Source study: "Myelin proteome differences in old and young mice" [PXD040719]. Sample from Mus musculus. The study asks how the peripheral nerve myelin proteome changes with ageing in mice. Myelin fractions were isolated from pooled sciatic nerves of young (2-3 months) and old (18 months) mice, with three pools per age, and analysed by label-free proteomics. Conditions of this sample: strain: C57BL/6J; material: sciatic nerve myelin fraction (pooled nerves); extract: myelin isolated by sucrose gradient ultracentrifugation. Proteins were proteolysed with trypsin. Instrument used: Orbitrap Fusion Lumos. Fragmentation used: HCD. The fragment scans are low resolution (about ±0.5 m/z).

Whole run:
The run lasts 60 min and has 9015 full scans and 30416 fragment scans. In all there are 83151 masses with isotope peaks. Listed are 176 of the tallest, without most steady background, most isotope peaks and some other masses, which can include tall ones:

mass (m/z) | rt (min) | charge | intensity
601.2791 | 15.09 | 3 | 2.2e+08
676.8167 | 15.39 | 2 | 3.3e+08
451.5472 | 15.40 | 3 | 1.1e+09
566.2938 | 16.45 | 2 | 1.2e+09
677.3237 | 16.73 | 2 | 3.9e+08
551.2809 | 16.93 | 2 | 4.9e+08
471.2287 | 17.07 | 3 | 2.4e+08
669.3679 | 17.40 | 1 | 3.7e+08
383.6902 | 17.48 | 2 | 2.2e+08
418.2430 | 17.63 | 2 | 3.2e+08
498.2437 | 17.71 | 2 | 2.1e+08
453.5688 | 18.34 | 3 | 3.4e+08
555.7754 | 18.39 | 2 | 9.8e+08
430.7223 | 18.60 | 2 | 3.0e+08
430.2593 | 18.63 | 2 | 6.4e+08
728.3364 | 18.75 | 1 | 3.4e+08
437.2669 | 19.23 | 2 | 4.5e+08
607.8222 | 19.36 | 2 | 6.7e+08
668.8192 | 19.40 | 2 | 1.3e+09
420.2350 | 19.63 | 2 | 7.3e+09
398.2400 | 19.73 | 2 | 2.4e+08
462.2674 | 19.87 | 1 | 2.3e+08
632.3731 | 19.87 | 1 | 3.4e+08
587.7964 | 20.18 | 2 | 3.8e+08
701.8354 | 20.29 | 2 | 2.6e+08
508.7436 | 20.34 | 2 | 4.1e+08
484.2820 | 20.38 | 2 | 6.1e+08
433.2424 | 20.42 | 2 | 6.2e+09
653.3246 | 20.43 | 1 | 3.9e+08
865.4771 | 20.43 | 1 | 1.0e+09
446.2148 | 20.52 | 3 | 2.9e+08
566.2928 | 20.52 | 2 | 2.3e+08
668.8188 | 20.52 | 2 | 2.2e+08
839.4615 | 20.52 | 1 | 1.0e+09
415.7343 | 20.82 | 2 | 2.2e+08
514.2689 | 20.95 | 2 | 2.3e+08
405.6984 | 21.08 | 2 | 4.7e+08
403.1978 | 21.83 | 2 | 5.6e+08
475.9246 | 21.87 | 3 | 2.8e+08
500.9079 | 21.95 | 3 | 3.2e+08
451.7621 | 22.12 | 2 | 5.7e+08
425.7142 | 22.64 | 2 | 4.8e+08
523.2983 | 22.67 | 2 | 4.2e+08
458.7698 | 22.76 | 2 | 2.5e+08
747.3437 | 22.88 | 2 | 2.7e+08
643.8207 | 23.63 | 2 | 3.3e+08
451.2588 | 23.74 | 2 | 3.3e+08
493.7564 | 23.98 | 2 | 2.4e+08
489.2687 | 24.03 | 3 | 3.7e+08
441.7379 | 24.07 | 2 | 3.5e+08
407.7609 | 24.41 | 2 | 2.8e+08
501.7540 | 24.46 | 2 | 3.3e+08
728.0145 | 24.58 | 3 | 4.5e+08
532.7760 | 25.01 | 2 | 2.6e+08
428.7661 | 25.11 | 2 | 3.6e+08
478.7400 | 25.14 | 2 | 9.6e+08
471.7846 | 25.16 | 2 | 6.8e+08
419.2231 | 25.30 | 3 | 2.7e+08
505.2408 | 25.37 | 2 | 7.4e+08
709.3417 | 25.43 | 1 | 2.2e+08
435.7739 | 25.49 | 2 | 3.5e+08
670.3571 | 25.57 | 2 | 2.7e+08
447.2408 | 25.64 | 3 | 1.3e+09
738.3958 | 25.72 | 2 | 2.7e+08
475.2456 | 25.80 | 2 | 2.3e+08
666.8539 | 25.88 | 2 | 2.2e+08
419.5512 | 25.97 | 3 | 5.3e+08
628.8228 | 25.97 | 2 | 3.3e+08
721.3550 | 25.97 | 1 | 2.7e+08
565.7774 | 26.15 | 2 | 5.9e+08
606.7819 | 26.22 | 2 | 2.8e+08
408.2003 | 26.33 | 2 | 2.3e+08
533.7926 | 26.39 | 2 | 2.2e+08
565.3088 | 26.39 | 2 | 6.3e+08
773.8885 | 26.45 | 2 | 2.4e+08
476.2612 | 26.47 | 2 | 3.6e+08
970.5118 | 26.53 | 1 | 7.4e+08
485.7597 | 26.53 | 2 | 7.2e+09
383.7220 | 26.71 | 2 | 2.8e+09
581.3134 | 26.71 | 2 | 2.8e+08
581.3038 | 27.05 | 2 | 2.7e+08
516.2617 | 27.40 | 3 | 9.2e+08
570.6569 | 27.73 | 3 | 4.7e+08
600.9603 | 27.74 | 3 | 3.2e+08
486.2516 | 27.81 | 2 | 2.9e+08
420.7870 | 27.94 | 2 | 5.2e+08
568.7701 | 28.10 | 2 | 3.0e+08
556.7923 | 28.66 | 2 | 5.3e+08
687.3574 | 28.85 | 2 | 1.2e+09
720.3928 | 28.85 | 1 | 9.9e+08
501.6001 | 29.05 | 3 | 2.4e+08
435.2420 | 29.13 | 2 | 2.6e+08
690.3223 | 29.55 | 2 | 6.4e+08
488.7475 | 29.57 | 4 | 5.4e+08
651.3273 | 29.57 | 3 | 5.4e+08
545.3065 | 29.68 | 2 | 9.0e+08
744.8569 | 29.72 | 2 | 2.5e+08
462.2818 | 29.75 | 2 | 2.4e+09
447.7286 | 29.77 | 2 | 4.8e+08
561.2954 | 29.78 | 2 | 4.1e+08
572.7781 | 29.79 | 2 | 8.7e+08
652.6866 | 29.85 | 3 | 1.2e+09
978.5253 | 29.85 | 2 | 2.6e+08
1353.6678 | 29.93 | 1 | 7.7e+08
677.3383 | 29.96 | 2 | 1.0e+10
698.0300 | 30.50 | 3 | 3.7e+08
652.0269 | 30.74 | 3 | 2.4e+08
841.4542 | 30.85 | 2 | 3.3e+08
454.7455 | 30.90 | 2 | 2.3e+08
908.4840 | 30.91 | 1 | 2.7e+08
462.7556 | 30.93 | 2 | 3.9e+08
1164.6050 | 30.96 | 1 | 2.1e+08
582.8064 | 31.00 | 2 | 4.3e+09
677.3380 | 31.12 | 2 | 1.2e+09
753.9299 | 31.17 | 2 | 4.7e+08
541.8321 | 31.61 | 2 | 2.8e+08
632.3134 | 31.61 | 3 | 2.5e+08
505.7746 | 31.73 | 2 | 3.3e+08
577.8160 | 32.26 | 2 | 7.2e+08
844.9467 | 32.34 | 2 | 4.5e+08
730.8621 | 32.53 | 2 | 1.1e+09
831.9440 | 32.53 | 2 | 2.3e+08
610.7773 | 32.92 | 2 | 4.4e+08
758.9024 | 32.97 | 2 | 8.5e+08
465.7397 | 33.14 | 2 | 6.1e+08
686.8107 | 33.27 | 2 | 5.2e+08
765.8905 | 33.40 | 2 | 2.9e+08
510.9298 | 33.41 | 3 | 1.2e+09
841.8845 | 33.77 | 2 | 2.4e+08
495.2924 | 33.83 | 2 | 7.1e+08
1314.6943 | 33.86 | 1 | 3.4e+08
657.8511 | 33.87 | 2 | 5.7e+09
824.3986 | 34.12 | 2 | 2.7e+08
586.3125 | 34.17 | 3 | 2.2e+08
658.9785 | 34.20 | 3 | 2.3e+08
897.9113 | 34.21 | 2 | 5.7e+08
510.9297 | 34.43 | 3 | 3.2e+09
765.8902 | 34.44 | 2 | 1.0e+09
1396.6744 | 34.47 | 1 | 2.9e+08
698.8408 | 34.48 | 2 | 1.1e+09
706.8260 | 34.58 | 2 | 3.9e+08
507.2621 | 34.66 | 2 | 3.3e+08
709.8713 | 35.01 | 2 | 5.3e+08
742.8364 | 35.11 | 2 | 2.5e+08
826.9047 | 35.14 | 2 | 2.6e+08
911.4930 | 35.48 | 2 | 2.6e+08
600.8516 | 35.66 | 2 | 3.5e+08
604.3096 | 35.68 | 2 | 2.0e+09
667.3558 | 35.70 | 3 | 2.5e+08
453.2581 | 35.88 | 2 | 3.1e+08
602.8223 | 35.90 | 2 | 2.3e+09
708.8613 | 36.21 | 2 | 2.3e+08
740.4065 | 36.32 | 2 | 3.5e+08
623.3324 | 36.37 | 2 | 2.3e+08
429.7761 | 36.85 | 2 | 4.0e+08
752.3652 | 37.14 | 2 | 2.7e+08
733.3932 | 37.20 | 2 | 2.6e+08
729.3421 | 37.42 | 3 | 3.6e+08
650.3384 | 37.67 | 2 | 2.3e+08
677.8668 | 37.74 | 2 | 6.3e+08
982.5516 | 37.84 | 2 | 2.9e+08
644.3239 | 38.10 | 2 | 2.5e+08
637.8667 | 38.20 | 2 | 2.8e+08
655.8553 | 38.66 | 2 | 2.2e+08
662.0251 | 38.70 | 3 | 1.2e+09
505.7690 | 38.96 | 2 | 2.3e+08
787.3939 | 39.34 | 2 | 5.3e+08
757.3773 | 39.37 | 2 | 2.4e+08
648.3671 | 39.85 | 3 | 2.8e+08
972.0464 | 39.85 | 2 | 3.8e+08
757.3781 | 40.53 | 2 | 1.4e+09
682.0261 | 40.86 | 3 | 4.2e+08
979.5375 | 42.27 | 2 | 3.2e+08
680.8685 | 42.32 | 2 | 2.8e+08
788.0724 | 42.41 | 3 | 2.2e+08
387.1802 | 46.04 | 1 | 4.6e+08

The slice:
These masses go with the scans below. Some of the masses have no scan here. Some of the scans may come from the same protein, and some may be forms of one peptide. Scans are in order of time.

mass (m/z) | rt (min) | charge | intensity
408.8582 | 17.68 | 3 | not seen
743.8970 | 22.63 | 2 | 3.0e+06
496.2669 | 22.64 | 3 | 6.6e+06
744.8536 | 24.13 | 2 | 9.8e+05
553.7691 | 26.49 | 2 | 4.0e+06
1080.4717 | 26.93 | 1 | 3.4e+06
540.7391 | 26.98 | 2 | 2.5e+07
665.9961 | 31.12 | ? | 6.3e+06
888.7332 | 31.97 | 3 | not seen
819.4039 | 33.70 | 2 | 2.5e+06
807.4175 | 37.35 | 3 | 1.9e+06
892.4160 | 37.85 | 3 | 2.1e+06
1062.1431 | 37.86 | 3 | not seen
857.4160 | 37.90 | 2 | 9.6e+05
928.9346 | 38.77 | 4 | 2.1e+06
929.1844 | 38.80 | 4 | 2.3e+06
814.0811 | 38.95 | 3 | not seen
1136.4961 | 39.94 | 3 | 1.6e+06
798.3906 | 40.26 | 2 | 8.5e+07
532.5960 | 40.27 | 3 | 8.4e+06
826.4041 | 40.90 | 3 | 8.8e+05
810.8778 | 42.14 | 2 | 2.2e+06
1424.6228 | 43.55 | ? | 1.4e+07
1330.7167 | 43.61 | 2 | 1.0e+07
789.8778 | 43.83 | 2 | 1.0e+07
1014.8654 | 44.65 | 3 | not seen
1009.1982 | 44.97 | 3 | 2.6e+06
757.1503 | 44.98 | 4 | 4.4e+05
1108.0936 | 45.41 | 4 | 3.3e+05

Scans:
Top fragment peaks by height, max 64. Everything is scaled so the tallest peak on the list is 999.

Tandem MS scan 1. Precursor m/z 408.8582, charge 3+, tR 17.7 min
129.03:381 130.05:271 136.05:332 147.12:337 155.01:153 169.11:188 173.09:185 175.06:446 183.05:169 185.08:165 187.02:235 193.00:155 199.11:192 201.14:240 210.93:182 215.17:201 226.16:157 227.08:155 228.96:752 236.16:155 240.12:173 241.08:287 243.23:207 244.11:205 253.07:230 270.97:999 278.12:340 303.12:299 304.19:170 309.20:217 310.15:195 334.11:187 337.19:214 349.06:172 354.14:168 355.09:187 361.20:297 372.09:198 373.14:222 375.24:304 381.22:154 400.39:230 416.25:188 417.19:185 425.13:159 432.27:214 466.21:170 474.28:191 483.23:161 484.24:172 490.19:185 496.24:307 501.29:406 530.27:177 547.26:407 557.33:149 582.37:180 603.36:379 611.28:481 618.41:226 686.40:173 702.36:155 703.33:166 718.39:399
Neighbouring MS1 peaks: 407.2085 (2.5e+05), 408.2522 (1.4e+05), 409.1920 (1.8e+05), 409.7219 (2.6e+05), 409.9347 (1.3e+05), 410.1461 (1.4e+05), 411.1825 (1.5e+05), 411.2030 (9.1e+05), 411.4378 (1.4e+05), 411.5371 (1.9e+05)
First choice: KNEELDAM(+15.99)MK, 0.95; else KNEELDAMM(+15.99)K, 0.05
These differ only in where the modification sits.
Source protein: Myosin regulatory light chain 11 (Myl11, P97457)
Ions assigned for the first candidate: 129.03 is y1-H2O; 147.12 is y1; 215.17 is a2; 226.16 is b2-NH3; 243.23 is b2; 278.12 is y2; 425.13 is y3; 474.28 is b8++; 484.24 is b4-NH3; 496.24 is y4; 501.29 is b4; 611.28 is y5

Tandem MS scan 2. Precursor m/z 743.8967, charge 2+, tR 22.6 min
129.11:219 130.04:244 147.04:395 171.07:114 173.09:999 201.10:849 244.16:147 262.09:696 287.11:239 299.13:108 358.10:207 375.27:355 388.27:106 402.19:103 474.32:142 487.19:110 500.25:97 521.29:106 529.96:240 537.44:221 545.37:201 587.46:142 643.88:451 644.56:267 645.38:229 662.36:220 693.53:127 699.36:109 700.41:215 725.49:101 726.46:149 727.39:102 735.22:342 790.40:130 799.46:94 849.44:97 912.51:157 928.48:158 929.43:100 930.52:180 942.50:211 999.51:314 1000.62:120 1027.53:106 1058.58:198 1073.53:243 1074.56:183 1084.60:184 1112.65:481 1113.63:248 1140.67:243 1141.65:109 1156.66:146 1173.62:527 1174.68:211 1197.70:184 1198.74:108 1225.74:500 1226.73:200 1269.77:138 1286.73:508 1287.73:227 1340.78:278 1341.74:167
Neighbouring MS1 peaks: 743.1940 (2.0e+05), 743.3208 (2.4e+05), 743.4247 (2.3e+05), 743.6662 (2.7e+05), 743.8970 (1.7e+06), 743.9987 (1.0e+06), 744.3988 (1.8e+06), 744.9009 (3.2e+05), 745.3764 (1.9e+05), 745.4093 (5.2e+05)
First choice: TVIDQNRDGIIDK, 0.99
Source protein: Myosin regulatory light chain 11 (Myl11, P97457)
Ions assigned: 129.11 is y1-H2O; 147.04 is y1; 173.09 is a2; 201.10 is b2; 244.16 is y2-H2O; 262.09 is y2; 375.27 is y3; 500.25 is b9++; 529.96 is y9++; 545.37 is y5; 587.46 is y10++; 643.88 is y11++; 693.53 is y12++; 735.22 is prec-H2O++; 799.46 is y7-NH3 or a7; 912.51 is y8-H2O; 930.52 is y8; 942.50 is b8; 999.51 is b9; 1000.62 is b9 isotope; 1058.58 is y9; 1084.60 is a10; 1112.65 is b10; 1113.63 is b10 isotope; 1173.62 is y10; 1174.68 is y10 isotope; 1197.70 is a11; 1225.74 is b11; 1226.73 is b11 isotope; 1286.73 is y11; 1287.73 is y11 isotope; 1340.78 is b12; 1341.74 is b12 isotope

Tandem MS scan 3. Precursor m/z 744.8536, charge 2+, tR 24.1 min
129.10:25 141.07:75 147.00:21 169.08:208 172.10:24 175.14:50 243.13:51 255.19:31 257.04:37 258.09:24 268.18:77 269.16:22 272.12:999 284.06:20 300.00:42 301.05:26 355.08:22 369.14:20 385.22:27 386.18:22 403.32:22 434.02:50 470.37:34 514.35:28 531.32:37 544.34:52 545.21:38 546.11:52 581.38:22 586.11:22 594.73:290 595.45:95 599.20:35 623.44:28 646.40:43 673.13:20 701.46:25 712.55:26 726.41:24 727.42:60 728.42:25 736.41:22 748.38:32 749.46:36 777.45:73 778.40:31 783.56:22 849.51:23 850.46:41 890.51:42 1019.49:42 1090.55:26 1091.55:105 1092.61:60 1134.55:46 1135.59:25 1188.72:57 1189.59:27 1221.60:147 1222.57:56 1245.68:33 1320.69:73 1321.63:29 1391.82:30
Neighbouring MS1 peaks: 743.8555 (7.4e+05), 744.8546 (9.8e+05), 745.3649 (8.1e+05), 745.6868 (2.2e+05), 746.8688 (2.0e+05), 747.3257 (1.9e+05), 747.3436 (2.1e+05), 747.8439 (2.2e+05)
First choice: PAVSDEIMDQQQK, 0.99
Source protein: Advillin (Avil, O88398)
Ions assigned: 141.07 is a2; 169.08 is b2; 268.18 is b3; 385.22 is y3-H2O; 403.32 is y3; 470.37 is b5; 514.35 is y4-NH3; 531.32 is y4; 581.38 is b6-H2O; 599.20 is b6; 646.40 is y5; 777.45 is y6; 778.40 is y6 isotope; 890.51 is y7; 1019.49 is y8; 1134.55 is y9; 1135.59 is y9 isotope; 1221.60 is y10; 1222.57 is y10 isotope; 1320.69 is y11; 1321.63 is y11 isotope; 1391.82 is y12

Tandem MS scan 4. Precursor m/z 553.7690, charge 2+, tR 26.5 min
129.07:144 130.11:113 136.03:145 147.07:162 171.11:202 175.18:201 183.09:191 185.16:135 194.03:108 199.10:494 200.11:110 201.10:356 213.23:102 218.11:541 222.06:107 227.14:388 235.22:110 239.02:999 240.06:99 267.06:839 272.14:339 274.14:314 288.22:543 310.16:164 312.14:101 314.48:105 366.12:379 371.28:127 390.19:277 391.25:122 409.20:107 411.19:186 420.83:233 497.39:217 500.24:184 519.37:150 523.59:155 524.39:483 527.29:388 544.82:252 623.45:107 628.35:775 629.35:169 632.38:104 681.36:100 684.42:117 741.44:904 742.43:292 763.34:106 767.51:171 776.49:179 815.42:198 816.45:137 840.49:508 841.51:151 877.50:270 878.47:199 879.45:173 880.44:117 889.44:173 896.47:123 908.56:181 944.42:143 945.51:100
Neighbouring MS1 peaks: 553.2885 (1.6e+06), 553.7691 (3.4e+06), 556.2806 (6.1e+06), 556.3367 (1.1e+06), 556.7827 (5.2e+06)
First choice: CYVITHGDAK, 0.99
Source protein: Myosin regulatory light chain 11 (Myl11, P97457)
Ions assigned: 129.07 is y1-H2O; 136.03 is immonium Y; 147.07 is y1; 201.10 is y2-NH3; 218.11 is y2; 239.02 is a2; 267.06 is b2; 366.12 is b3; 371.28 is y7++; 390.19 is y4; 420.83 is y8++; 527.29 is y5; 544.82 is prec-H2O++; 628.35 is y6; 629.35 is y6 isotope; 741.44 is y7; 742.43 is y7 isotope; 840.49 is y8; 841.51 is y8 isotope; 889.44 is b8

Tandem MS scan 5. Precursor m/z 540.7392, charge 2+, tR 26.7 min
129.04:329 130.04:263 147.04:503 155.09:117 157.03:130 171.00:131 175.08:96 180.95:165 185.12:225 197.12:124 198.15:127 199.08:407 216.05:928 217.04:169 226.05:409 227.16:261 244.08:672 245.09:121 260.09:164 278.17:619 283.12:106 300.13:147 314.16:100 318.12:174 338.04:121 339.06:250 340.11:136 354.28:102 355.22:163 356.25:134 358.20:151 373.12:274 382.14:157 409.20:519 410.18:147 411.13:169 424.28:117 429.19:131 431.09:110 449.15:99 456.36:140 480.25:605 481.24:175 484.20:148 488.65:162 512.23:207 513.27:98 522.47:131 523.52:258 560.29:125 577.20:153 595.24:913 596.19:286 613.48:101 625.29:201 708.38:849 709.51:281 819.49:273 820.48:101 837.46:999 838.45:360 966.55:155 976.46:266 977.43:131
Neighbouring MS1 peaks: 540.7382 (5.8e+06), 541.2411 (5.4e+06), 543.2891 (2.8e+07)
First choice: NEELDAMMK, 0.99
Source protein: Myosin regulatory light chain 11 (Myl11, P97457)
Ions assigned: 129.04 is y1-H2O; 147.04 is y1; 216.05 is a2; 226.05 is b2-H2O; 244.08 is b2; 260.09 is y2-H2O; 278.17 is y2; 373.12 is b3; 409.20 is y3; 410.18 is y3 isotope; 480.25 is y4; 481.24 is y4 isotope; 595.24 is y5; 596.19 is y5 isotope; 708.38 is y6; 709.51 is y6 isotope; 837.46 is y7; 838.45 is y7 isotope; 966.55 is y8

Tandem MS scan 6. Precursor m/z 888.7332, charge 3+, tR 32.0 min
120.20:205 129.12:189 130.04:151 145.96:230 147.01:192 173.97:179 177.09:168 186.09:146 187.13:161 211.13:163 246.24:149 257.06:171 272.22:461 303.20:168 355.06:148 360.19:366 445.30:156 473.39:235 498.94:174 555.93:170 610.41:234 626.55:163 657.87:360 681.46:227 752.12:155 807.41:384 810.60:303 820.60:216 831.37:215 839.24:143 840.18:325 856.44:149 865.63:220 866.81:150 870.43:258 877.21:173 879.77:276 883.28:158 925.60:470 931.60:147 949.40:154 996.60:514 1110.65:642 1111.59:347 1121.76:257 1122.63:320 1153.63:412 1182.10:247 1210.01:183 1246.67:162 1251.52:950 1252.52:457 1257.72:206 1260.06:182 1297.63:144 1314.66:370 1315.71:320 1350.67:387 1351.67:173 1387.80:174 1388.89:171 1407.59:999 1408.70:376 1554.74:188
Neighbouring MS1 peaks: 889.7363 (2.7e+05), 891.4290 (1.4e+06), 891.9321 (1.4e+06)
First choice: (+42.01)-MEGYQRPCDEVGFNADEAHNIVK, 0.99
Source protein: Dynein light chain Tctex-type 3 (Dynlt3, P56387)
Ions assigned: 120.20 is immonium F; 129.12 is y1-H2O; 246.24 is y2; 303.20 is b2; 360.19 is b3; 473.39 is y4; 498.94 is y9++; 555.93 is y10++; 610.41 is y5; 626.55 is b10++; 657.87 is y12++; 681.46 is y6; 807.41 is b6; 810.60 is y7; 820.60 is y15-H2O++; 831.37 is y22+++; 840.18 is b22+++; 870.43 is b15++; 925.60 is y8; 996.60 is y9; 1110.65 is y10; 1111.59 is y10 isotope; 1122.63 is b9; 1210.01 is b21++; 1251.52 is b10; 1252.52 is b10 isotope; 1257.72 is y11; 1314.66 is y12; 1315.71 is y12 isotope; 1350.67 is b11; 1351.67 is b11 isotope; 1407.59 is b12; 1408.70 is b12 isotope; 1554.74 is b13

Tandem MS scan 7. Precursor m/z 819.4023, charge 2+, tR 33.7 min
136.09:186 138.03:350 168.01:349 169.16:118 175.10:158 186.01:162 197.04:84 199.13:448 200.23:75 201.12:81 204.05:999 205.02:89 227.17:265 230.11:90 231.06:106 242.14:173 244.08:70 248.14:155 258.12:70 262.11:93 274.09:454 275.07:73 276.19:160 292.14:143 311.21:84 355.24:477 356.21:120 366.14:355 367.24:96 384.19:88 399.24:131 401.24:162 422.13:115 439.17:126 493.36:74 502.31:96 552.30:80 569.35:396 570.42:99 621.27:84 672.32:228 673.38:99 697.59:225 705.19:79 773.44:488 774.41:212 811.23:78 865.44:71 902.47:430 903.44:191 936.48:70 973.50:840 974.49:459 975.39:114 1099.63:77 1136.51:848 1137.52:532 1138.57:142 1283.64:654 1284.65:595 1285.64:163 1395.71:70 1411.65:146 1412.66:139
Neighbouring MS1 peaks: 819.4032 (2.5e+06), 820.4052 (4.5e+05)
First choice: LLQFYAETCPAPER, 0.99
Source protein: Unconventional myosin-Ic (Myo1c, Q9WTI7)
Ions assigned: 136.09 is immonium Y; 175.10 is y1; 199.13 is a2; 227.17 is b2; 355.24 is b3; 356.21 is b3 isotope; 384.19 is y3-NH3; 401.24 is y3; 502.31 is b4; 552.30 is y5-NH3; 569.35 is y5; 570.42 is y5 isotope; 672.32 is y6; 673.38 is y6 isotope; 697.59 is y12-H2O++; 773.44 is y7; 774.41 is y7 isotope; 811.23 is prec-NH3++; 865.44 is b7; 902.47 is y8; 903.44 is y8 isotope; 973.50 is y9; 974.49 is y9 isotope; 1136.51 is y10; 1137.52 is y10 isotope; 1283.64 is y11; 1284.65 is y11 isotope; 1411.65 is y12; 1412.66 is y12 isotope

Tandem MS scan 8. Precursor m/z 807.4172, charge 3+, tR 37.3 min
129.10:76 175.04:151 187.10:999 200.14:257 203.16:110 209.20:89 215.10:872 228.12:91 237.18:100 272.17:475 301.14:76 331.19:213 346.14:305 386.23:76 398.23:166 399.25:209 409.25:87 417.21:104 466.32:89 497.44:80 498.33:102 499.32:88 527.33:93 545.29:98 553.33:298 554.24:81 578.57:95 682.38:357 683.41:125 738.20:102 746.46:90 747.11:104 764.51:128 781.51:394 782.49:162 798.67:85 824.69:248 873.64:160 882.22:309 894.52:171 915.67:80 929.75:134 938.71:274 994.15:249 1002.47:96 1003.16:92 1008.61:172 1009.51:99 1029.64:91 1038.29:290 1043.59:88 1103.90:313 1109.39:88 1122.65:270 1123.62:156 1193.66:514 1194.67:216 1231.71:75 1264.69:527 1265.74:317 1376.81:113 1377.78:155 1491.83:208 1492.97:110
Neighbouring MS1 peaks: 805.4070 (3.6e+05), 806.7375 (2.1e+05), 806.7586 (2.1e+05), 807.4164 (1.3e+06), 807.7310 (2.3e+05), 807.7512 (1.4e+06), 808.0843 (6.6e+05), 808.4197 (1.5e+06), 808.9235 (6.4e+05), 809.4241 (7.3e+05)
First choice: TLMAQIDGVNLAANNLVESGHPR, 0.99
Source protein: Spectrin beta chain, erythrocytic (Sptb, P15508)
Ions assigned: 175.04 is y1; 187.10 is a2; 209.20 is b4++; 215.10 is b2; 272.17 is y2; 346.14 is b3; 399.25 is b4-H2O; 409.25 is y3; 417.21 is b4; 466.32 is y4; 498.33 is y14+++; 527.33 is b5-H2O; 545.29 is b5; 553.33 is y5; 554.24 is y5 isotope; 682.38 is y6; 683.41 is y6 isotope; 746.46 is y14++; 781.51 is y7; 782.49 is y7 isotope; 824.69 is y16++; 882.22 is y17++; 894.52 is y8; 938.71 is y18++; 1002.47 is y19++; 1008.61 is y9; 1009.51 is y9 isotope; 1038.29 is y20++; 1043.59 is b10; 1103.90 is y21++; 1122.65 is y10; 1193.66 is y11; 1194.67 is y11 isotope; 1264.69 is y12; 1265.74 is y12 isotope; 1377.78 is y13; 1491.83 is y14; 1492.97 is y14 isotope

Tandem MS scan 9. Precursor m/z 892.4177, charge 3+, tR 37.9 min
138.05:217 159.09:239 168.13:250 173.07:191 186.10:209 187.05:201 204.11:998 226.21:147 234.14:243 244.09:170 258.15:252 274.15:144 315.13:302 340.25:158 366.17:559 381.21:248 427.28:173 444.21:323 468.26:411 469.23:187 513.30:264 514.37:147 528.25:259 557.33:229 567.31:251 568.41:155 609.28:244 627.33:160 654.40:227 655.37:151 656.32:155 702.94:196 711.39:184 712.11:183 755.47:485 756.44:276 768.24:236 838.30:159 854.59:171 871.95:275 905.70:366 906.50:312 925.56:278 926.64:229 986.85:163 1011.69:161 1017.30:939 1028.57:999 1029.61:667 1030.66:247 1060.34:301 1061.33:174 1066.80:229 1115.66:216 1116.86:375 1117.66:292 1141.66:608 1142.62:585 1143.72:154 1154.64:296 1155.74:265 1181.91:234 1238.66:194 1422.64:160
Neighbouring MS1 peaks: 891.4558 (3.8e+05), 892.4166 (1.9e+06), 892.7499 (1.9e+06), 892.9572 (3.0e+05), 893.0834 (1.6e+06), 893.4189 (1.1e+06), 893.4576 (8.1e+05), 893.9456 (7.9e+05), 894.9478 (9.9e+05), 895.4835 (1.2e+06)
First choice: ADQELM(+15.99)TYSHDNIICGITSVSFSK, 0.99
Source protein: Guanine nucleotide-binding protein G(I)/G(S)/G(T) subunit beta-1 (Gnb1, P62874)
Ions assigned: 159.09 is a2; 234.14 is y2; 315.13 is b3; 381.21 is y3; 427.28 is b4-NH3; 444.21 is b4; 468.26 is y4; 557.33 is b5; 567.31 is y5; 654.40 is y6; 711.39 is b12++; 755.47 is y7; 756.44 is y7 isotope; 768.24 is b13++; 854.59 is y16++; 925.56 is y9; 986.85 is y18++; 1011.69 is b18++; 1028.57 is y10; 1029.61 is y10 isotope; 1060.34 is y19++; 1116.86 is y20++; 1141.66 is y11

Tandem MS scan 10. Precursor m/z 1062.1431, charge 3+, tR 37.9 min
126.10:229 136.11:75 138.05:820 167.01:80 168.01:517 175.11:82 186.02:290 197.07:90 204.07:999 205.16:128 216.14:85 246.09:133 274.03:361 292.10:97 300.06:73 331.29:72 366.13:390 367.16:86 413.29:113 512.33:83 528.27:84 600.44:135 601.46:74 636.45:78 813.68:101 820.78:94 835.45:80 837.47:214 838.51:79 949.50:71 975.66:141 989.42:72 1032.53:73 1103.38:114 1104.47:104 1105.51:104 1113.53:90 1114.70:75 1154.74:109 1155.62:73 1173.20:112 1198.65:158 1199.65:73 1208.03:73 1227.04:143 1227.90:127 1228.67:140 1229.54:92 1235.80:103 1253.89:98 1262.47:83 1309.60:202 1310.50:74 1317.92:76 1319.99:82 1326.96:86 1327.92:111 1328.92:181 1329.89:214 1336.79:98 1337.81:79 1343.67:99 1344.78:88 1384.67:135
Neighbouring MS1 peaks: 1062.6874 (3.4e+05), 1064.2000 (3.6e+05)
First choice: DSSQDEQSCAAIYTTQLDDYLGGSPVQHR, 0.90
Source protein: Advillin (Avil, O88398)
Ions assigned: 136.11 is immonium Y; 175.11 is y1; 636.45 is y5; 837.47 is y8; 838.51 is y8 isotope; 975.66 is y17++; 1103.38 is y20++; 1113.53 is y10; 1114.70 is y10 isotope; 1154.74 is y21++; 1228.67 is y11; 1229.54 is y11 isotope; 1262.47 is y23++; 1326.96 is y24++; 1343.67 is y12; 1344.78 is y12 isotope

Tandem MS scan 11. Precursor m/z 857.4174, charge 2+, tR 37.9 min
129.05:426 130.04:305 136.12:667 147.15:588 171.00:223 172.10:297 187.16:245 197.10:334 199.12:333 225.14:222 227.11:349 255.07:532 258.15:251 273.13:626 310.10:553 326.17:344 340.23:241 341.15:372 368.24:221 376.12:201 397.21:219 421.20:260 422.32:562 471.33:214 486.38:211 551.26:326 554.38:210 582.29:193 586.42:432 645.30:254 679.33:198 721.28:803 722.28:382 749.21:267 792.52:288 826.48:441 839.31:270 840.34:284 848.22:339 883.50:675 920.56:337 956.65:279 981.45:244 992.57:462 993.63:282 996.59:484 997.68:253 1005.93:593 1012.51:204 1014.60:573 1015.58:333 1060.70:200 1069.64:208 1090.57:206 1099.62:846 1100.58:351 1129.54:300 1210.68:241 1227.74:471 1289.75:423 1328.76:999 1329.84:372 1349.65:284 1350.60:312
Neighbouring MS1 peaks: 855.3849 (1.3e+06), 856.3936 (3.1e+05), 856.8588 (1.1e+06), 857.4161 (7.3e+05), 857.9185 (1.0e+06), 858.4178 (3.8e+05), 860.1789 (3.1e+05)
First choice: GNTLTQCLGFQEFQK, 0.99
Source protein: Spectrin beta chain, erythrocytic (Sptb, P15508)
Ions assigned: 147.15 is y1; 172.10 is b2; 258.15 is y2-NH3; 273.13 is b3; 368.24 is b4-H2O; 422.32 is y3; 551.26 is y4; 679.33 is y5; 826.48 is y6; 848.22 is prec-H2O++; 883.50 is y7; 996.59 is y8; 997.68 is y8 isotope; 1099.62 is y9; 1100.58 is y9 isotope; 1210.68 is y10-NH3; 1227.74 is y10; 1328.76 is y11; 1329.84 is y11 isotope

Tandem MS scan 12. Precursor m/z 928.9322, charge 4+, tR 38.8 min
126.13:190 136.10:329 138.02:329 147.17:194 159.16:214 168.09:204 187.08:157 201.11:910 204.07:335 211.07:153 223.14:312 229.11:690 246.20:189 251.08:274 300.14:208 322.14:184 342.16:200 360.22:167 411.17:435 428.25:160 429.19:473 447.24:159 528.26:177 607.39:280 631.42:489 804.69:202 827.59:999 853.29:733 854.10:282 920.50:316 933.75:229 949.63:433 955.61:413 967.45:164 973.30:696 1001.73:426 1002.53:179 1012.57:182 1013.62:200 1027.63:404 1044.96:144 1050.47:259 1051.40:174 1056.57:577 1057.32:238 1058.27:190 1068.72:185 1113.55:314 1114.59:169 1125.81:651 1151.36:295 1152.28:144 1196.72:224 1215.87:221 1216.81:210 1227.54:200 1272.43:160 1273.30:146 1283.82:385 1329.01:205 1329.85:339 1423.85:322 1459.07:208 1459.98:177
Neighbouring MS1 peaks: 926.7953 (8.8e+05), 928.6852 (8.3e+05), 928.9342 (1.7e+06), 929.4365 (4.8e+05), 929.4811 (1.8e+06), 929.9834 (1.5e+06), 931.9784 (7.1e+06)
First choice: EVMSVSYASTNLEWLHGCPPPYHTFEEPTYVK selected as M+1, 0.15; else EVMSVSYASTN(+0.98)LEWLHGCPPPYHTFEEPTYVK, 0.10
The extra dalton could be deamidation or an isotope peak.
Source protein: Cytochrome c oxidase subunit 1 (Mtco1, P00397), if the peptide is right
Ions assigned for the first candidate: 136.10 is immonium Y; 147.17 is y1; 159.16 is immonium W; 201.11 is a2; 211.07 is b2-H2O; 229.11 is b2; 246.20 is y2; 342.16 is b3-H2O; 360.22 is b3; 429.19 is b4-H2O; 447.24 is b4; 528.26 is b5-H2O or b10++; 607.39 is y5; 920.50 is y23+++; 1001.73 is y17++; 1012.57 is y8; 1056.57 is y27+++; 1113.55 is y9; 1114.59 is y9 isotope; 1151.36 is y19++ or b11-H2O; 1215.87 is y20++; 1272.43 is y21++; 1329.01 is y22++; 1459.07 is y25++

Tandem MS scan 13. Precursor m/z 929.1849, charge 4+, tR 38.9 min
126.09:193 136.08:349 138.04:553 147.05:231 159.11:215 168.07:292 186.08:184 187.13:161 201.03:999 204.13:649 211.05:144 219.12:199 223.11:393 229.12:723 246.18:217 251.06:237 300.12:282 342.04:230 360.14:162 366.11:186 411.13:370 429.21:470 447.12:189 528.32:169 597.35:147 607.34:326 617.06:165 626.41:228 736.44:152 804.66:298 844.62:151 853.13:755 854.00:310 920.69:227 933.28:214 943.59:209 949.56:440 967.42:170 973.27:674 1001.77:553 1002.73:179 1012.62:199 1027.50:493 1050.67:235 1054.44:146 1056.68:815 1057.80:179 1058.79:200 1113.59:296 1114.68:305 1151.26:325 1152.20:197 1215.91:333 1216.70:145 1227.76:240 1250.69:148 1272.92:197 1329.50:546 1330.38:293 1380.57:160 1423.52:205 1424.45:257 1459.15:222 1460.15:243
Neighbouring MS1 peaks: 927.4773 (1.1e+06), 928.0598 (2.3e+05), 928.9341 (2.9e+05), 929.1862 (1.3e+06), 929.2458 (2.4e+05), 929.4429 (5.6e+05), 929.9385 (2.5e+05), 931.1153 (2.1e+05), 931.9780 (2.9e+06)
First choice: EVMSVSYASTNLEWLHGCPPPYHTFEEPTYVK selected as M+2, 0.90; else EVMSVSYASTN(+0.98)LEWLHGCPPPYHTFEEPTYVK selected as M+1, 0.05
The extra dalton could be deamidation or an isotope peak.
Source protein: Cytochrome c oxidase subunit 1 (Mtco1, P00397)
Ions assigned for the first candidate: 136.08 is immonium Y; 147.05 is y1; 159.11 is immonium W; 201.03 is a2; 211.05 is b2-H2O; 229.12 is b2; 246.18 is y2; 342.04 is b3-H2O; 360.14 is b3; 429.21 is b4-H2O; 447.12 is b4; 528.32 is b5-H2O or b10++; 607.34 is y5; 736.44 is y6; 853.13 is y14++; 933.28 is y16++; 949.56 is y24+++; 973.27 is y25+++; 1001.77 is y17++; 1012.62 is y8; 1027.50 is y26+++ or a10; 1113.59 is y9; 1151.26 is y19++; 1215.91 is y20++; 1250.69 is y10; 1329.50 is y22++; 1423.52 is y24++; 1424.45 is b25++; 1459.15 is y25++

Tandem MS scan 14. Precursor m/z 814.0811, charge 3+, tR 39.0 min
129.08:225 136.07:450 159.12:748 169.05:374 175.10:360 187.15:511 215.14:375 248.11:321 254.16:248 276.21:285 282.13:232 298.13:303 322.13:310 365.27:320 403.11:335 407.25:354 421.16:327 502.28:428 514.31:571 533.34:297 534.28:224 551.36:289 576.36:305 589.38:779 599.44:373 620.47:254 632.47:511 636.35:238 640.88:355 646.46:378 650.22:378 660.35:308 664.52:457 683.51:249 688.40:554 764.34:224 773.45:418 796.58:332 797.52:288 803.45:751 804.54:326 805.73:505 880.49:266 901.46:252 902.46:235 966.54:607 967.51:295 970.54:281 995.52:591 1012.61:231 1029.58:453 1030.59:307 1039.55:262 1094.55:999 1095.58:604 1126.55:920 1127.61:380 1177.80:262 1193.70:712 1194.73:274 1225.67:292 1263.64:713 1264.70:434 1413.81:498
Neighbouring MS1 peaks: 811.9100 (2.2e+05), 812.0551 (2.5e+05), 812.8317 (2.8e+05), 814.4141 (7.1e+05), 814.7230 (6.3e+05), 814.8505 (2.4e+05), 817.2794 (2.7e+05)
First choice: PAPLATLPSTLDPAEYDVSPETR, 0.99
Source protein: NADH dehydrogenase [ubiquinone] 1 beta subcomplex subunit 4 (Ndufb4, Q9CQC7)
Ions assigned: 136.07 is immonium Y; 169.05 is b2; 175.10 is y1; 276.21 is y2; 502.28 is y4; 533.34 is b6-H2O; 551.36 is b6; 589.38 is y5; 632.47 is y11++; 646.46 is b7-H2O; 664.52 is b7 or b14-H2O++; 688.40 is y6; 803.45 is y7; 804.54 is y7 isotope; 966.54 is y8; 967.51 is y8 isotope; 1095.58 is y9; 1177.80 is b12; 1263.64 is y11; 1264.70 is y11 isotope

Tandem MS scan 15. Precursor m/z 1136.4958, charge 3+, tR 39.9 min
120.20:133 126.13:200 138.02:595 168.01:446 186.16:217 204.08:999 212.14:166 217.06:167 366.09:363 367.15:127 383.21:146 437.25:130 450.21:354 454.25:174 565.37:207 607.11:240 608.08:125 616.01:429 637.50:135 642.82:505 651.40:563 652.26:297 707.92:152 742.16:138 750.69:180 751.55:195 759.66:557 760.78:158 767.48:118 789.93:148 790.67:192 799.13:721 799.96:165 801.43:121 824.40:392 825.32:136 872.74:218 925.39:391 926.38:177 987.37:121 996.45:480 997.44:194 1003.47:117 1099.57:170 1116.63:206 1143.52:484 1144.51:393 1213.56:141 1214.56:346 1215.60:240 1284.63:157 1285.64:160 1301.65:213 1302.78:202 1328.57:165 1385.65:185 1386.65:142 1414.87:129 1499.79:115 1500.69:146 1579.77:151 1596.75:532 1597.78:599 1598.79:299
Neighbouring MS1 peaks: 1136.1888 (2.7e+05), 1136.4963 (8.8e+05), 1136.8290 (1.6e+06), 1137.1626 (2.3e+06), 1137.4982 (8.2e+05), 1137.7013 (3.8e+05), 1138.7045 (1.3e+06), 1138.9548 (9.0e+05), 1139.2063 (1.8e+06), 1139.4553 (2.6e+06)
First choice: QTFTGHESDINAICFFPNGNAFATGSDDATCR, 0.99
Source protein: Guanine nucleotide-binding protein G(I)/G(S)/G(T) subunit beta-1 (Gnb1, P62874)
Ions assigned: 120.20 is immonium F; 212.14 is b2-H2O; 450.21 is y4; 565.37 is y5; 616.01 is b11++; 651.40 is b12++; 707.92 is b13++; 759.66 is b14++; 767.48 is y7; 789.93 is y16-H2O++; 799.13 is y16++; 801.43 is b7; 824.40 is y8; 825.32 is y8 isotope; 872.74 is y17++; 925.39 is y9; 926.38 is y9 isotope; 996.45 is y10; 1003.47 is b9; 1099.57 is b10-NH3; 1116.63 is b10; 1143.52 is y11; 1144.51 is y11 isotope; 1213.56 is b11-NH3; 1214.56 is y12; 1215.60 is y12 isotope; 1284.63 is b12-NH3; 1301.65 is b12; 1302.78 is b12 isotope; 1328.57 is y13; 1385.65 is y14; 1386.65 is y14 isotope; 1499.79 is y15 or b14-H2O; 1500.69 is b14-NH3; 1596.75 is y16; 1597.78 is y16 isotope

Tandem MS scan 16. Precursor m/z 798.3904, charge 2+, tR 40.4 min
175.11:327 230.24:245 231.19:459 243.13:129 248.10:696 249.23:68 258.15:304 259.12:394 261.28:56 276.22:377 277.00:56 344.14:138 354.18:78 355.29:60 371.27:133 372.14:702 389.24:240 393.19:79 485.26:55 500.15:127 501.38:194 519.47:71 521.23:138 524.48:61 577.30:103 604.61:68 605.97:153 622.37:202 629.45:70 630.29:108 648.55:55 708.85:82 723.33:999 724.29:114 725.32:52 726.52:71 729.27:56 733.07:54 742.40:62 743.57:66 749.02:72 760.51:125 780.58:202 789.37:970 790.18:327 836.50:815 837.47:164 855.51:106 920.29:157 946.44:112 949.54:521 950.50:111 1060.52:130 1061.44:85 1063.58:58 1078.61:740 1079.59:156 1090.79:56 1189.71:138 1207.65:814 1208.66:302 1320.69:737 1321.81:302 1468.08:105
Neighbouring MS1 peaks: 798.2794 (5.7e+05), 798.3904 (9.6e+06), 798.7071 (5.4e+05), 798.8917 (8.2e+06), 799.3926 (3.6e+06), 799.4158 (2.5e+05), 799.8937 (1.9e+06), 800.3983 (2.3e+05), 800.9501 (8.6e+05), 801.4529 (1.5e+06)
First choice: QFLEELLTTQCDR, 0.99
Source protein: Myosin regulatory light chain 11 (Myl11, P97457)
Ions assigned: 175.11 is y1; 248.10 is a2; 258.15 is b2-H2O; 259.12 is b2-NH3; 276.22 is b2; 371.27 is b3-H2O; 389.24 is b3; 393.19 is y3; 501.38 is b4-NH3; 521.23 is y4; 604.61 is y10++; 622.37 is y5; 629.45 is b5-H2O; 630.29 is b5-NH3; 723.33 is y6; 724.29 is y6 isotope; 742.40 is b6-H2O; 743.57 is b6-NH3; 760.51 is b6; 789.37 is prec-H2O++; 836.50 is y7; 837.47 is y7 isotope; 855.51 is b7-H2O; 949.54 is y8; 950.50 is y8 isotope; 1060.52 is y9-H2O; 1061.44 is y9-H2O isotope; 1078.61 is y9; 1079.59 is y9 isotope; 1189.71 is y10-H2O; 1207.65 is y10; 1208.66 is y10 isotope; 1320.69 is y11; 1321.81 is y11 isotope

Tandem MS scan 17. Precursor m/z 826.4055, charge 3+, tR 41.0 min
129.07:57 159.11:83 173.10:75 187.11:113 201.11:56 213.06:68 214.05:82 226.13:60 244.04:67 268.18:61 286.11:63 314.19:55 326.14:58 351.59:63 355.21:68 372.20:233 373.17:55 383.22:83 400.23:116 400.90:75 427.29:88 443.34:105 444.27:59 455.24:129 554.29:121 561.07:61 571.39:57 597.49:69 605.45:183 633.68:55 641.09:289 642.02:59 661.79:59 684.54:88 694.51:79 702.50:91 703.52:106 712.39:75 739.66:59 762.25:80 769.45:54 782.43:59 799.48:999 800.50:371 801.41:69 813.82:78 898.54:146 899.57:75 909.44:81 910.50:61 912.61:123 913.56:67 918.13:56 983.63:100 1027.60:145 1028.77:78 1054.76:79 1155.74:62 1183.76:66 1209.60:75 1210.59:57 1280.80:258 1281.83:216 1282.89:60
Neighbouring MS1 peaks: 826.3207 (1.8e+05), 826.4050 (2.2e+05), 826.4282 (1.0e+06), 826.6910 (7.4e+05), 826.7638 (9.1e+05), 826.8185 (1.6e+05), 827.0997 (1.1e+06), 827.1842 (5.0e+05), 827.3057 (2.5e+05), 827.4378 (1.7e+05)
First choice: VNCSDNEFTQALTAAIPPESLTR, 0.99
Source protein: MICOS complex subunit Mic60 (Immt, Q8CAQ8)
Ions assigned: 159.11 is b3++; 400.23 is y7++; 455.24 is b8++; 605.45 is y5; 684.54 is y6-H2O; 702.50 is y6; 703.52 is b13-H2O++; 712.39 is b13++; 762.25 is b7; 799.48 is y7; 800.50 is y7 isotope; 909.44 is b8; 910.50 is b8 isotope; 912.61 is y8; 913.56 is y8 isotope; 983.63 is y9; 1054.76 is y10; 1155.74 is y11; 1209.60 is b11; 1210.59 is b11 isotope

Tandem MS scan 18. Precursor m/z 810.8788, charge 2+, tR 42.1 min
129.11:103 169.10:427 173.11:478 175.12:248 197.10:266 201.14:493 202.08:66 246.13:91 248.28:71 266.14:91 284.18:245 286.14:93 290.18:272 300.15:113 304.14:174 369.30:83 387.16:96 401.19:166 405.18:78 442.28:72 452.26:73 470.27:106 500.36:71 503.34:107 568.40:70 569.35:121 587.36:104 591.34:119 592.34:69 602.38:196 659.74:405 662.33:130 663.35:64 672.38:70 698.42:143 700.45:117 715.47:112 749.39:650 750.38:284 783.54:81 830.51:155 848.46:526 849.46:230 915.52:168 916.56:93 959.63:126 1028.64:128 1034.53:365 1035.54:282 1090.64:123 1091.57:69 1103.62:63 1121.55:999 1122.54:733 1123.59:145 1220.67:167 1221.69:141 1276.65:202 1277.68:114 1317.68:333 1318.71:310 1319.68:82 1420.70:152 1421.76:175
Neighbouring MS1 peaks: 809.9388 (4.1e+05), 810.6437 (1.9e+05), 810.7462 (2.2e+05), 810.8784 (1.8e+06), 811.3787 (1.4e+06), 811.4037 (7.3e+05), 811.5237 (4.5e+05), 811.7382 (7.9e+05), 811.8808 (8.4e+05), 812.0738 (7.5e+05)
First choice: SLCPVSWVSAWDDR, 0.99
Source protein: Cytochrome c oxidase subunit 6B1 (Cox6b1, P56391)
Ions assigned: 173.11 is a2; 175.12 is y1; 201.14 is b2; 286.14 is b3-H2O; 290.18 is y2; 304.14 is b3; 387.16 is y3-H2O; 401.19 is b4; 405.18 is y3; 500.36 is b5; 569.35 is b6-H2O; 587.36 is b6; 591.34 is y4; 659.74 is y11++; 662.33 is y5; 663.35 is y5 isotope; 749.39 is y6; 750.38 is y6 isotope; 830.51 is y7-H2O; 848.46 is y7; 849.46 is y7 isotope; 959.63 is b9; 1034.53 is y8; 1035.54 is y8 isotope; 1103.62 is y9-H2O; 1121.55 is y9; 1122.54 is y9 isotope; 1220.67 is y10; 1221.69 is y10 isotope; 1317.68 is y11; 1318.71 is y11 isotope; 1420.70 is y12

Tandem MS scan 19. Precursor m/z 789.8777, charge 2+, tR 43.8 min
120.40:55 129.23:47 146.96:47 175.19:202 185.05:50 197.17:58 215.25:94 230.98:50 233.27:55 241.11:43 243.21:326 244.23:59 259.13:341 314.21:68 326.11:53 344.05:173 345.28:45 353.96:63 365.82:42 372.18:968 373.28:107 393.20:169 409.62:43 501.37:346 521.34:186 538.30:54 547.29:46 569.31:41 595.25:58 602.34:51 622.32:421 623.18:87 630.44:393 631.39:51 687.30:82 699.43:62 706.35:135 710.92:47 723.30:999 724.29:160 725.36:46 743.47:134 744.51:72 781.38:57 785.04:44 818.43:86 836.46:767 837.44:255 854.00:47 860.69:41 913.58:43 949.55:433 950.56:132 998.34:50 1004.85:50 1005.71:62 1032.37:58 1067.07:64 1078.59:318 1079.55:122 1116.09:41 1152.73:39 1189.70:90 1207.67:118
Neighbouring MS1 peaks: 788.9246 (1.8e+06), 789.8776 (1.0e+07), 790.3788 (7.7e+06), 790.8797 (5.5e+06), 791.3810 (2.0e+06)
Compared with scan 16, the neutral mass is about 17.03 Da lighter. The peaks in common include scan 16's y3, y4, y5, y6, y7, y8, y9 and y10. Moved by the same mass: that scan's b2 to 259.13, b3 to 372.18, b6 to 743.47.
First choice: (-17.03)-QFLEELLTTQCDR, 0.99
Source protein: Myosin regulatory light chain 11 (Myl11, P97457)
Ions assigned: 175.19 is y1; 241.11 is b2-H2O; 259.13 is b2; 372.18 is b3; 373.28 is b3 isotope; 393.20 is y3; 501.37 is b4; 521.34 is y4; 602.34 is a5; 622.32 is y5; 623.18 is y5 isotope; 630.44 is b5; 631.39 is b5 isotope; 706.35 is y6-NH3; 723.30 is y6; 724.29 is y6 isotope; 743.47 is b6; 744.51 is b6 isotope; 818.43 is y7-H2O; 836.46 is y7; 837.44 is y7 isotope; 949.55 is y8; 950.56 is y8 isotope; 1078.59 is y9; 1079.55 is y9 isotope; 1189.70 is y10-H2O; 1207.67 is y10

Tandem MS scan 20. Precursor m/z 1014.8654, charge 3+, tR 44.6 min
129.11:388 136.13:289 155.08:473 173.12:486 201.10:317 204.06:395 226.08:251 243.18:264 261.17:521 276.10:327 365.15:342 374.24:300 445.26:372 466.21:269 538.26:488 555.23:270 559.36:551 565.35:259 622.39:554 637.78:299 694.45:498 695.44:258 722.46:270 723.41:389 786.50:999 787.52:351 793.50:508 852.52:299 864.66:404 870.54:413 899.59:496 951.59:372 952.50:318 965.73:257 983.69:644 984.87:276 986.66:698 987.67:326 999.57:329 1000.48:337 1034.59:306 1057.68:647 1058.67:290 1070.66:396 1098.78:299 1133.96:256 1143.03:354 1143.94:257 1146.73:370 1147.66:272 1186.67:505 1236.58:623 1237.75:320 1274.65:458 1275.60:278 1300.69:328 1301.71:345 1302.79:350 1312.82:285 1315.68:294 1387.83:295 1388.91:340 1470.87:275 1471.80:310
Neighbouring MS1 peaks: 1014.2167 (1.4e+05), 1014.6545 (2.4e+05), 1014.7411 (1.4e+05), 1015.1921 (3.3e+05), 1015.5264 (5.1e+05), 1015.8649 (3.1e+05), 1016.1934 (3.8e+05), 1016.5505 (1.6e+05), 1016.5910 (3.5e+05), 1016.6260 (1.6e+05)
First choice: GGRFYITGFFQILAGLCVM(+15.99)SAAAIYTVR selected as M+1, 0.99
Source protein: Peripheral myelin protein 22 (Pmp22, P16646)
Ions assigned: 136.13 is immonium Y; 243.18 is a3; 538.26 is y4; 637.78 is b11++; 694.45 is b6; 695.44 is b6 isotope; 722.46 is y6; 786.50 is b14++; 793.50 is y7; 852.52 is b8; 864.66 is y8; 951.59 is y9; 999.57 is b9; 1098.78 is y10; 1146.73 is b10; 1147.66 is b10 isotope; 1274.65 is b11; 1275.60 is b11 isotope; 1300.69 is y12; 1312.82 is y24++; 1387.83 is b12; 1470.87 is y14; 1471.80 is y14 isotope

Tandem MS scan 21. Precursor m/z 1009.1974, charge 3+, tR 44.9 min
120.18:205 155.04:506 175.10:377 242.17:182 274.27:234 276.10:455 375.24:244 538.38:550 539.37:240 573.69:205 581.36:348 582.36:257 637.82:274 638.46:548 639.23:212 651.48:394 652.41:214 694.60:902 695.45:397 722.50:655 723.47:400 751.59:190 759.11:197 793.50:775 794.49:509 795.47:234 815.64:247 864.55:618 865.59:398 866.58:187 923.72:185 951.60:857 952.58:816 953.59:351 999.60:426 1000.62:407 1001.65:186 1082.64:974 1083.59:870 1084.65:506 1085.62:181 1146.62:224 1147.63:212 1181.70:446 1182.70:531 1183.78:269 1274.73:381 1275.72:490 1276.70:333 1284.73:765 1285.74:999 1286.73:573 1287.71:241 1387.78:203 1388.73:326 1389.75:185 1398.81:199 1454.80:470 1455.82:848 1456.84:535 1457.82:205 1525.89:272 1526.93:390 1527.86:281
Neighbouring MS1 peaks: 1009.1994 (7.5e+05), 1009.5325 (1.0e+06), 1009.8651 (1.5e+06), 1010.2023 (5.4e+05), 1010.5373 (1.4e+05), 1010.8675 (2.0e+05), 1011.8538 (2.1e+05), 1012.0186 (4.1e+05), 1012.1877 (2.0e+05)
First choice: GGRFYITGFFQILAGLCVMSAAAIYTVR, 0.99
Source protein: Peripheral myelin protein 22 (Pmp22, P16646)
Ions assigned: 120.18 is immonium F; 175.10 is y1; 274.27 is y2; 375.24 is y3; 538.38 is y4; 539.37 is y4 isotope; 581.36 is b5; 637.82 is b11++; 651.48 is y5; 652.41 is y5 isotope; 694.60 is b12++; 722.50 is y6; 723.47 is y6 isotope; 793.50 is y7; 794.49 is y7 isotope; 864.55 is y8; 865.59 is y8 isotope; 951.60 is y9; 999.60 is b9; 1082.64 is y10; 1146.62 is b10; 1181.70 is y11; 1274.73 is b11; 1284.73 is y12; 1387.78 is b12; 1454.80 is y14; 1525.89 is y15

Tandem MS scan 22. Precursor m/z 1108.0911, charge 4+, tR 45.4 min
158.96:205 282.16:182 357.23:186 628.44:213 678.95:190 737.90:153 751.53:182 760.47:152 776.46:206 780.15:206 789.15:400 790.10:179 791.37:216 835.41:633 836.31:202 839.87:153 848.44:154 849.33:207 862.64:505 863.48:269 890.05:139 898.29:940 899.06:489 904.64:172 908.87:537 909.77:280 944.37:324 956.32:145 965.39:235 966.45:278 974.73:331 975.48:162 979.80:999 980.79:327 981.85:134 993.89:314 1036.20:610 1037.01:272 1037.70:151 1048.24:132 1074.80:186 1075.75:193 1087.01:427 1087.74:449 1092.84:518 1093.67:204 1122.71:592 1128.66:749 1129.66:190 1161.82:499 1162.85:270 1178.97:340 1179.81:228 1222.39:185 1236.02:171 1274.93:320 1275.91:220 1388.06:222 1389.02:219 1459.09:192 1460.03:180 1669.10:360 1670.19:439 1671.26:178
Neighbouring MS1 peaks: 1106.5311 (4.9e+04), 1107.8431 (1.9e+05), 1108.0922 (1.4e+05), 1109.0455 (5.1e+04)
First choice: HSEWHVN(+0.98)TDYSYGFAYILAWVAFPLALLSGIIYVILRK selected as M+2, 0.85
Source protein: Peripheral myelin protein 22 (Pmp22, P16646)
Ions assigned: 158.96 is immonium W; 628.44 is y5; 776.46 is b6; 791.37 is y6; 835.41 is y15++; 898.29 is b15++; 904.64 is y7; 908.87 is y16++; 944.37 is y17++; 979.80 is b16++; 993.89 is y18++; 1074.80 is y9; 1087.01 is y19++; 1128.66 is b19++; 1161.82 is y10; 1162.85 is y10 isotope; 1178.97 is y21++; 1274.93 is y11; 1275.91 is y11 isotope; 1388.06 is y12; 1389.02 is y12 isotope; 1459.09 is y13; 1460.03 is y13 isotope; 1669.10 is y15; 1670.19 is y15 isotope

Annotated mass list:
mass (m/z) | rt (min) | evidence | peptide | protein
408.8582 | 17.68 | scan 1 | KNEELDAM(+15.99)MK (site uncertain) | Myl11
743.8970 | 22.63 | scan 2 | TVIDQNRDGIIDK | Myl11
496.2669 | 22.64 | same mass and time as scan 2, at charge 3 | TVIDQNRDGIIDK | Myl11
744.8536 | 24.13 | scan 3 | PAVSDEIMDQQQK | Avil
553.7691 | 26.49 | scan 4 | CYVITHGDAK | Myl11
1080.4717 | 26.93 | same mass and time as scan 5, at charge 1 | NEELDAMMK | Myl11
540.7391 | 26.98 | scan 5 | NEELDAMMK | Myl11
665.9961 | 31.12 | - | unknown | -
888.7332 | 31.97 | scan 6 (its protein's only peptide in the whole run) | (+42.01)-MEGYQRPCDEVGFNADEAHNIVK | Dynlt3 (rests on one peptide)
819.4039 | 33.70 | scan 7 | LLQFYAETCPAPER | Myo1c
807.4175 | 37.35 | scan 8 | TLMAQIDGVNLAANNLVESGHPR | Sptb
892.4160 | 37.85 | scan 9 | ADQELM(+15.99)TYSHDNIICGITSVSFSK | Gnb1
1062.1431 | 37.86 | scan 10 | DSSQDEQSCAAIYTTQLDDYLGGSPVQHR | Avil
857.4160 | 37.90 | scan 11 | GNTLTQCLGFQEFQK | Sptb
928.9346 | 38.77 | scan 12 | EVMSVSYASTNLEWLHGCPPPYHTFEEPTYVK selected as M+1 (only a guess) | Mtco1, if the peptide is right
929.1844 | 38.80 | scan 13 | EVMSVSYASTNLEWLHGCPPPYHTFEEPTYVK selected as M+2 | Mtco1
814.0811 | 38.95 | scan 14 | PAPLATLPSTLDPAEYDVSPETR | Ndufb4
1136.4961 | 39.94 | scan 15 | QTFTGHESDINAICFFPNGNAFATGSDDATCR | Gnb1
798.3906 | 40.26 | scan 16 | QFLEELLTTQCDR | Myl11
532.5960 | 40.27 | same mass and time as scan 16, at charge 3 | QFLEELLTTQCDR | Myl11
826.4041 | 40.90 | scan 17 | VNCSDNEFTQALTAAIPPESLTR | Immt
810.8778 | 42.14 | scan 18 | SLCPVSWVSAWDDR | Cox6b1
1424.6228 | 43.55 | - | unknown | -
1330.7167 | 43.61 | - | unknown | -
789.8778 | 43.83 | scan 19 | (-17.03)-QFLEELLTTQCDR | Myl11
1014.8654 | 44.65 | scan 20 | GGRFYITGFFQILAGLCVM(+15.99)SAAAIYTVR selected as M+1 | Pmp22
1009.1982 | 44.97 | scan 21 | GGRFYITGFFQILAGLCVMSAAAIYTVR | Pmp22
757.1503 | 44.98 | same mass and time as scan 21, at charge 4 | GGRFYITGFFQILAGLCVMSAAAIYTVR | Pmp22
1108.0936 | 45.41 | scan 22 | HSEWHVN(+0.98)TDYSYGFAYILAWVAFPLALLSGIIYVILRK selected as M+2 | Pmp22

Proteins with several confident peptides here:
- Scans 1, 2, 4, 5, 16 and 19: 5 peptides of Myosin regulatory light chain 11 (Myl11, P97457). These scans cover residues 35-47, 63-72, 118-130 and 157-166 of its 169 residues.
- Scans 3 and 10: 2 peptides of Advillin (Avil, O88398). These scans cover residues 66-94 and 235-247 of its 819 residues.
- Scans 8 and 11: 2 peptides of Spectrin beta chain, erythrocytic (Sptb, P15508). These scans cover residues 891-913 and 1153-1167 of its 2128 residues.
- Scans 9 and 15: 2 peptides of Guanine nucleotide-binding protein G(I)/G(S)/G(T) subunit beta-1 (Gnb1, P62874). These scans cover residues 220-251 and 257-280 of its 340 residues.
- Scans 20, 21 and 22: 2 peptides of Peripheral myelin protein 22 (Pmp22, P16646). These scans cover residues 93-158 of its 161 residues.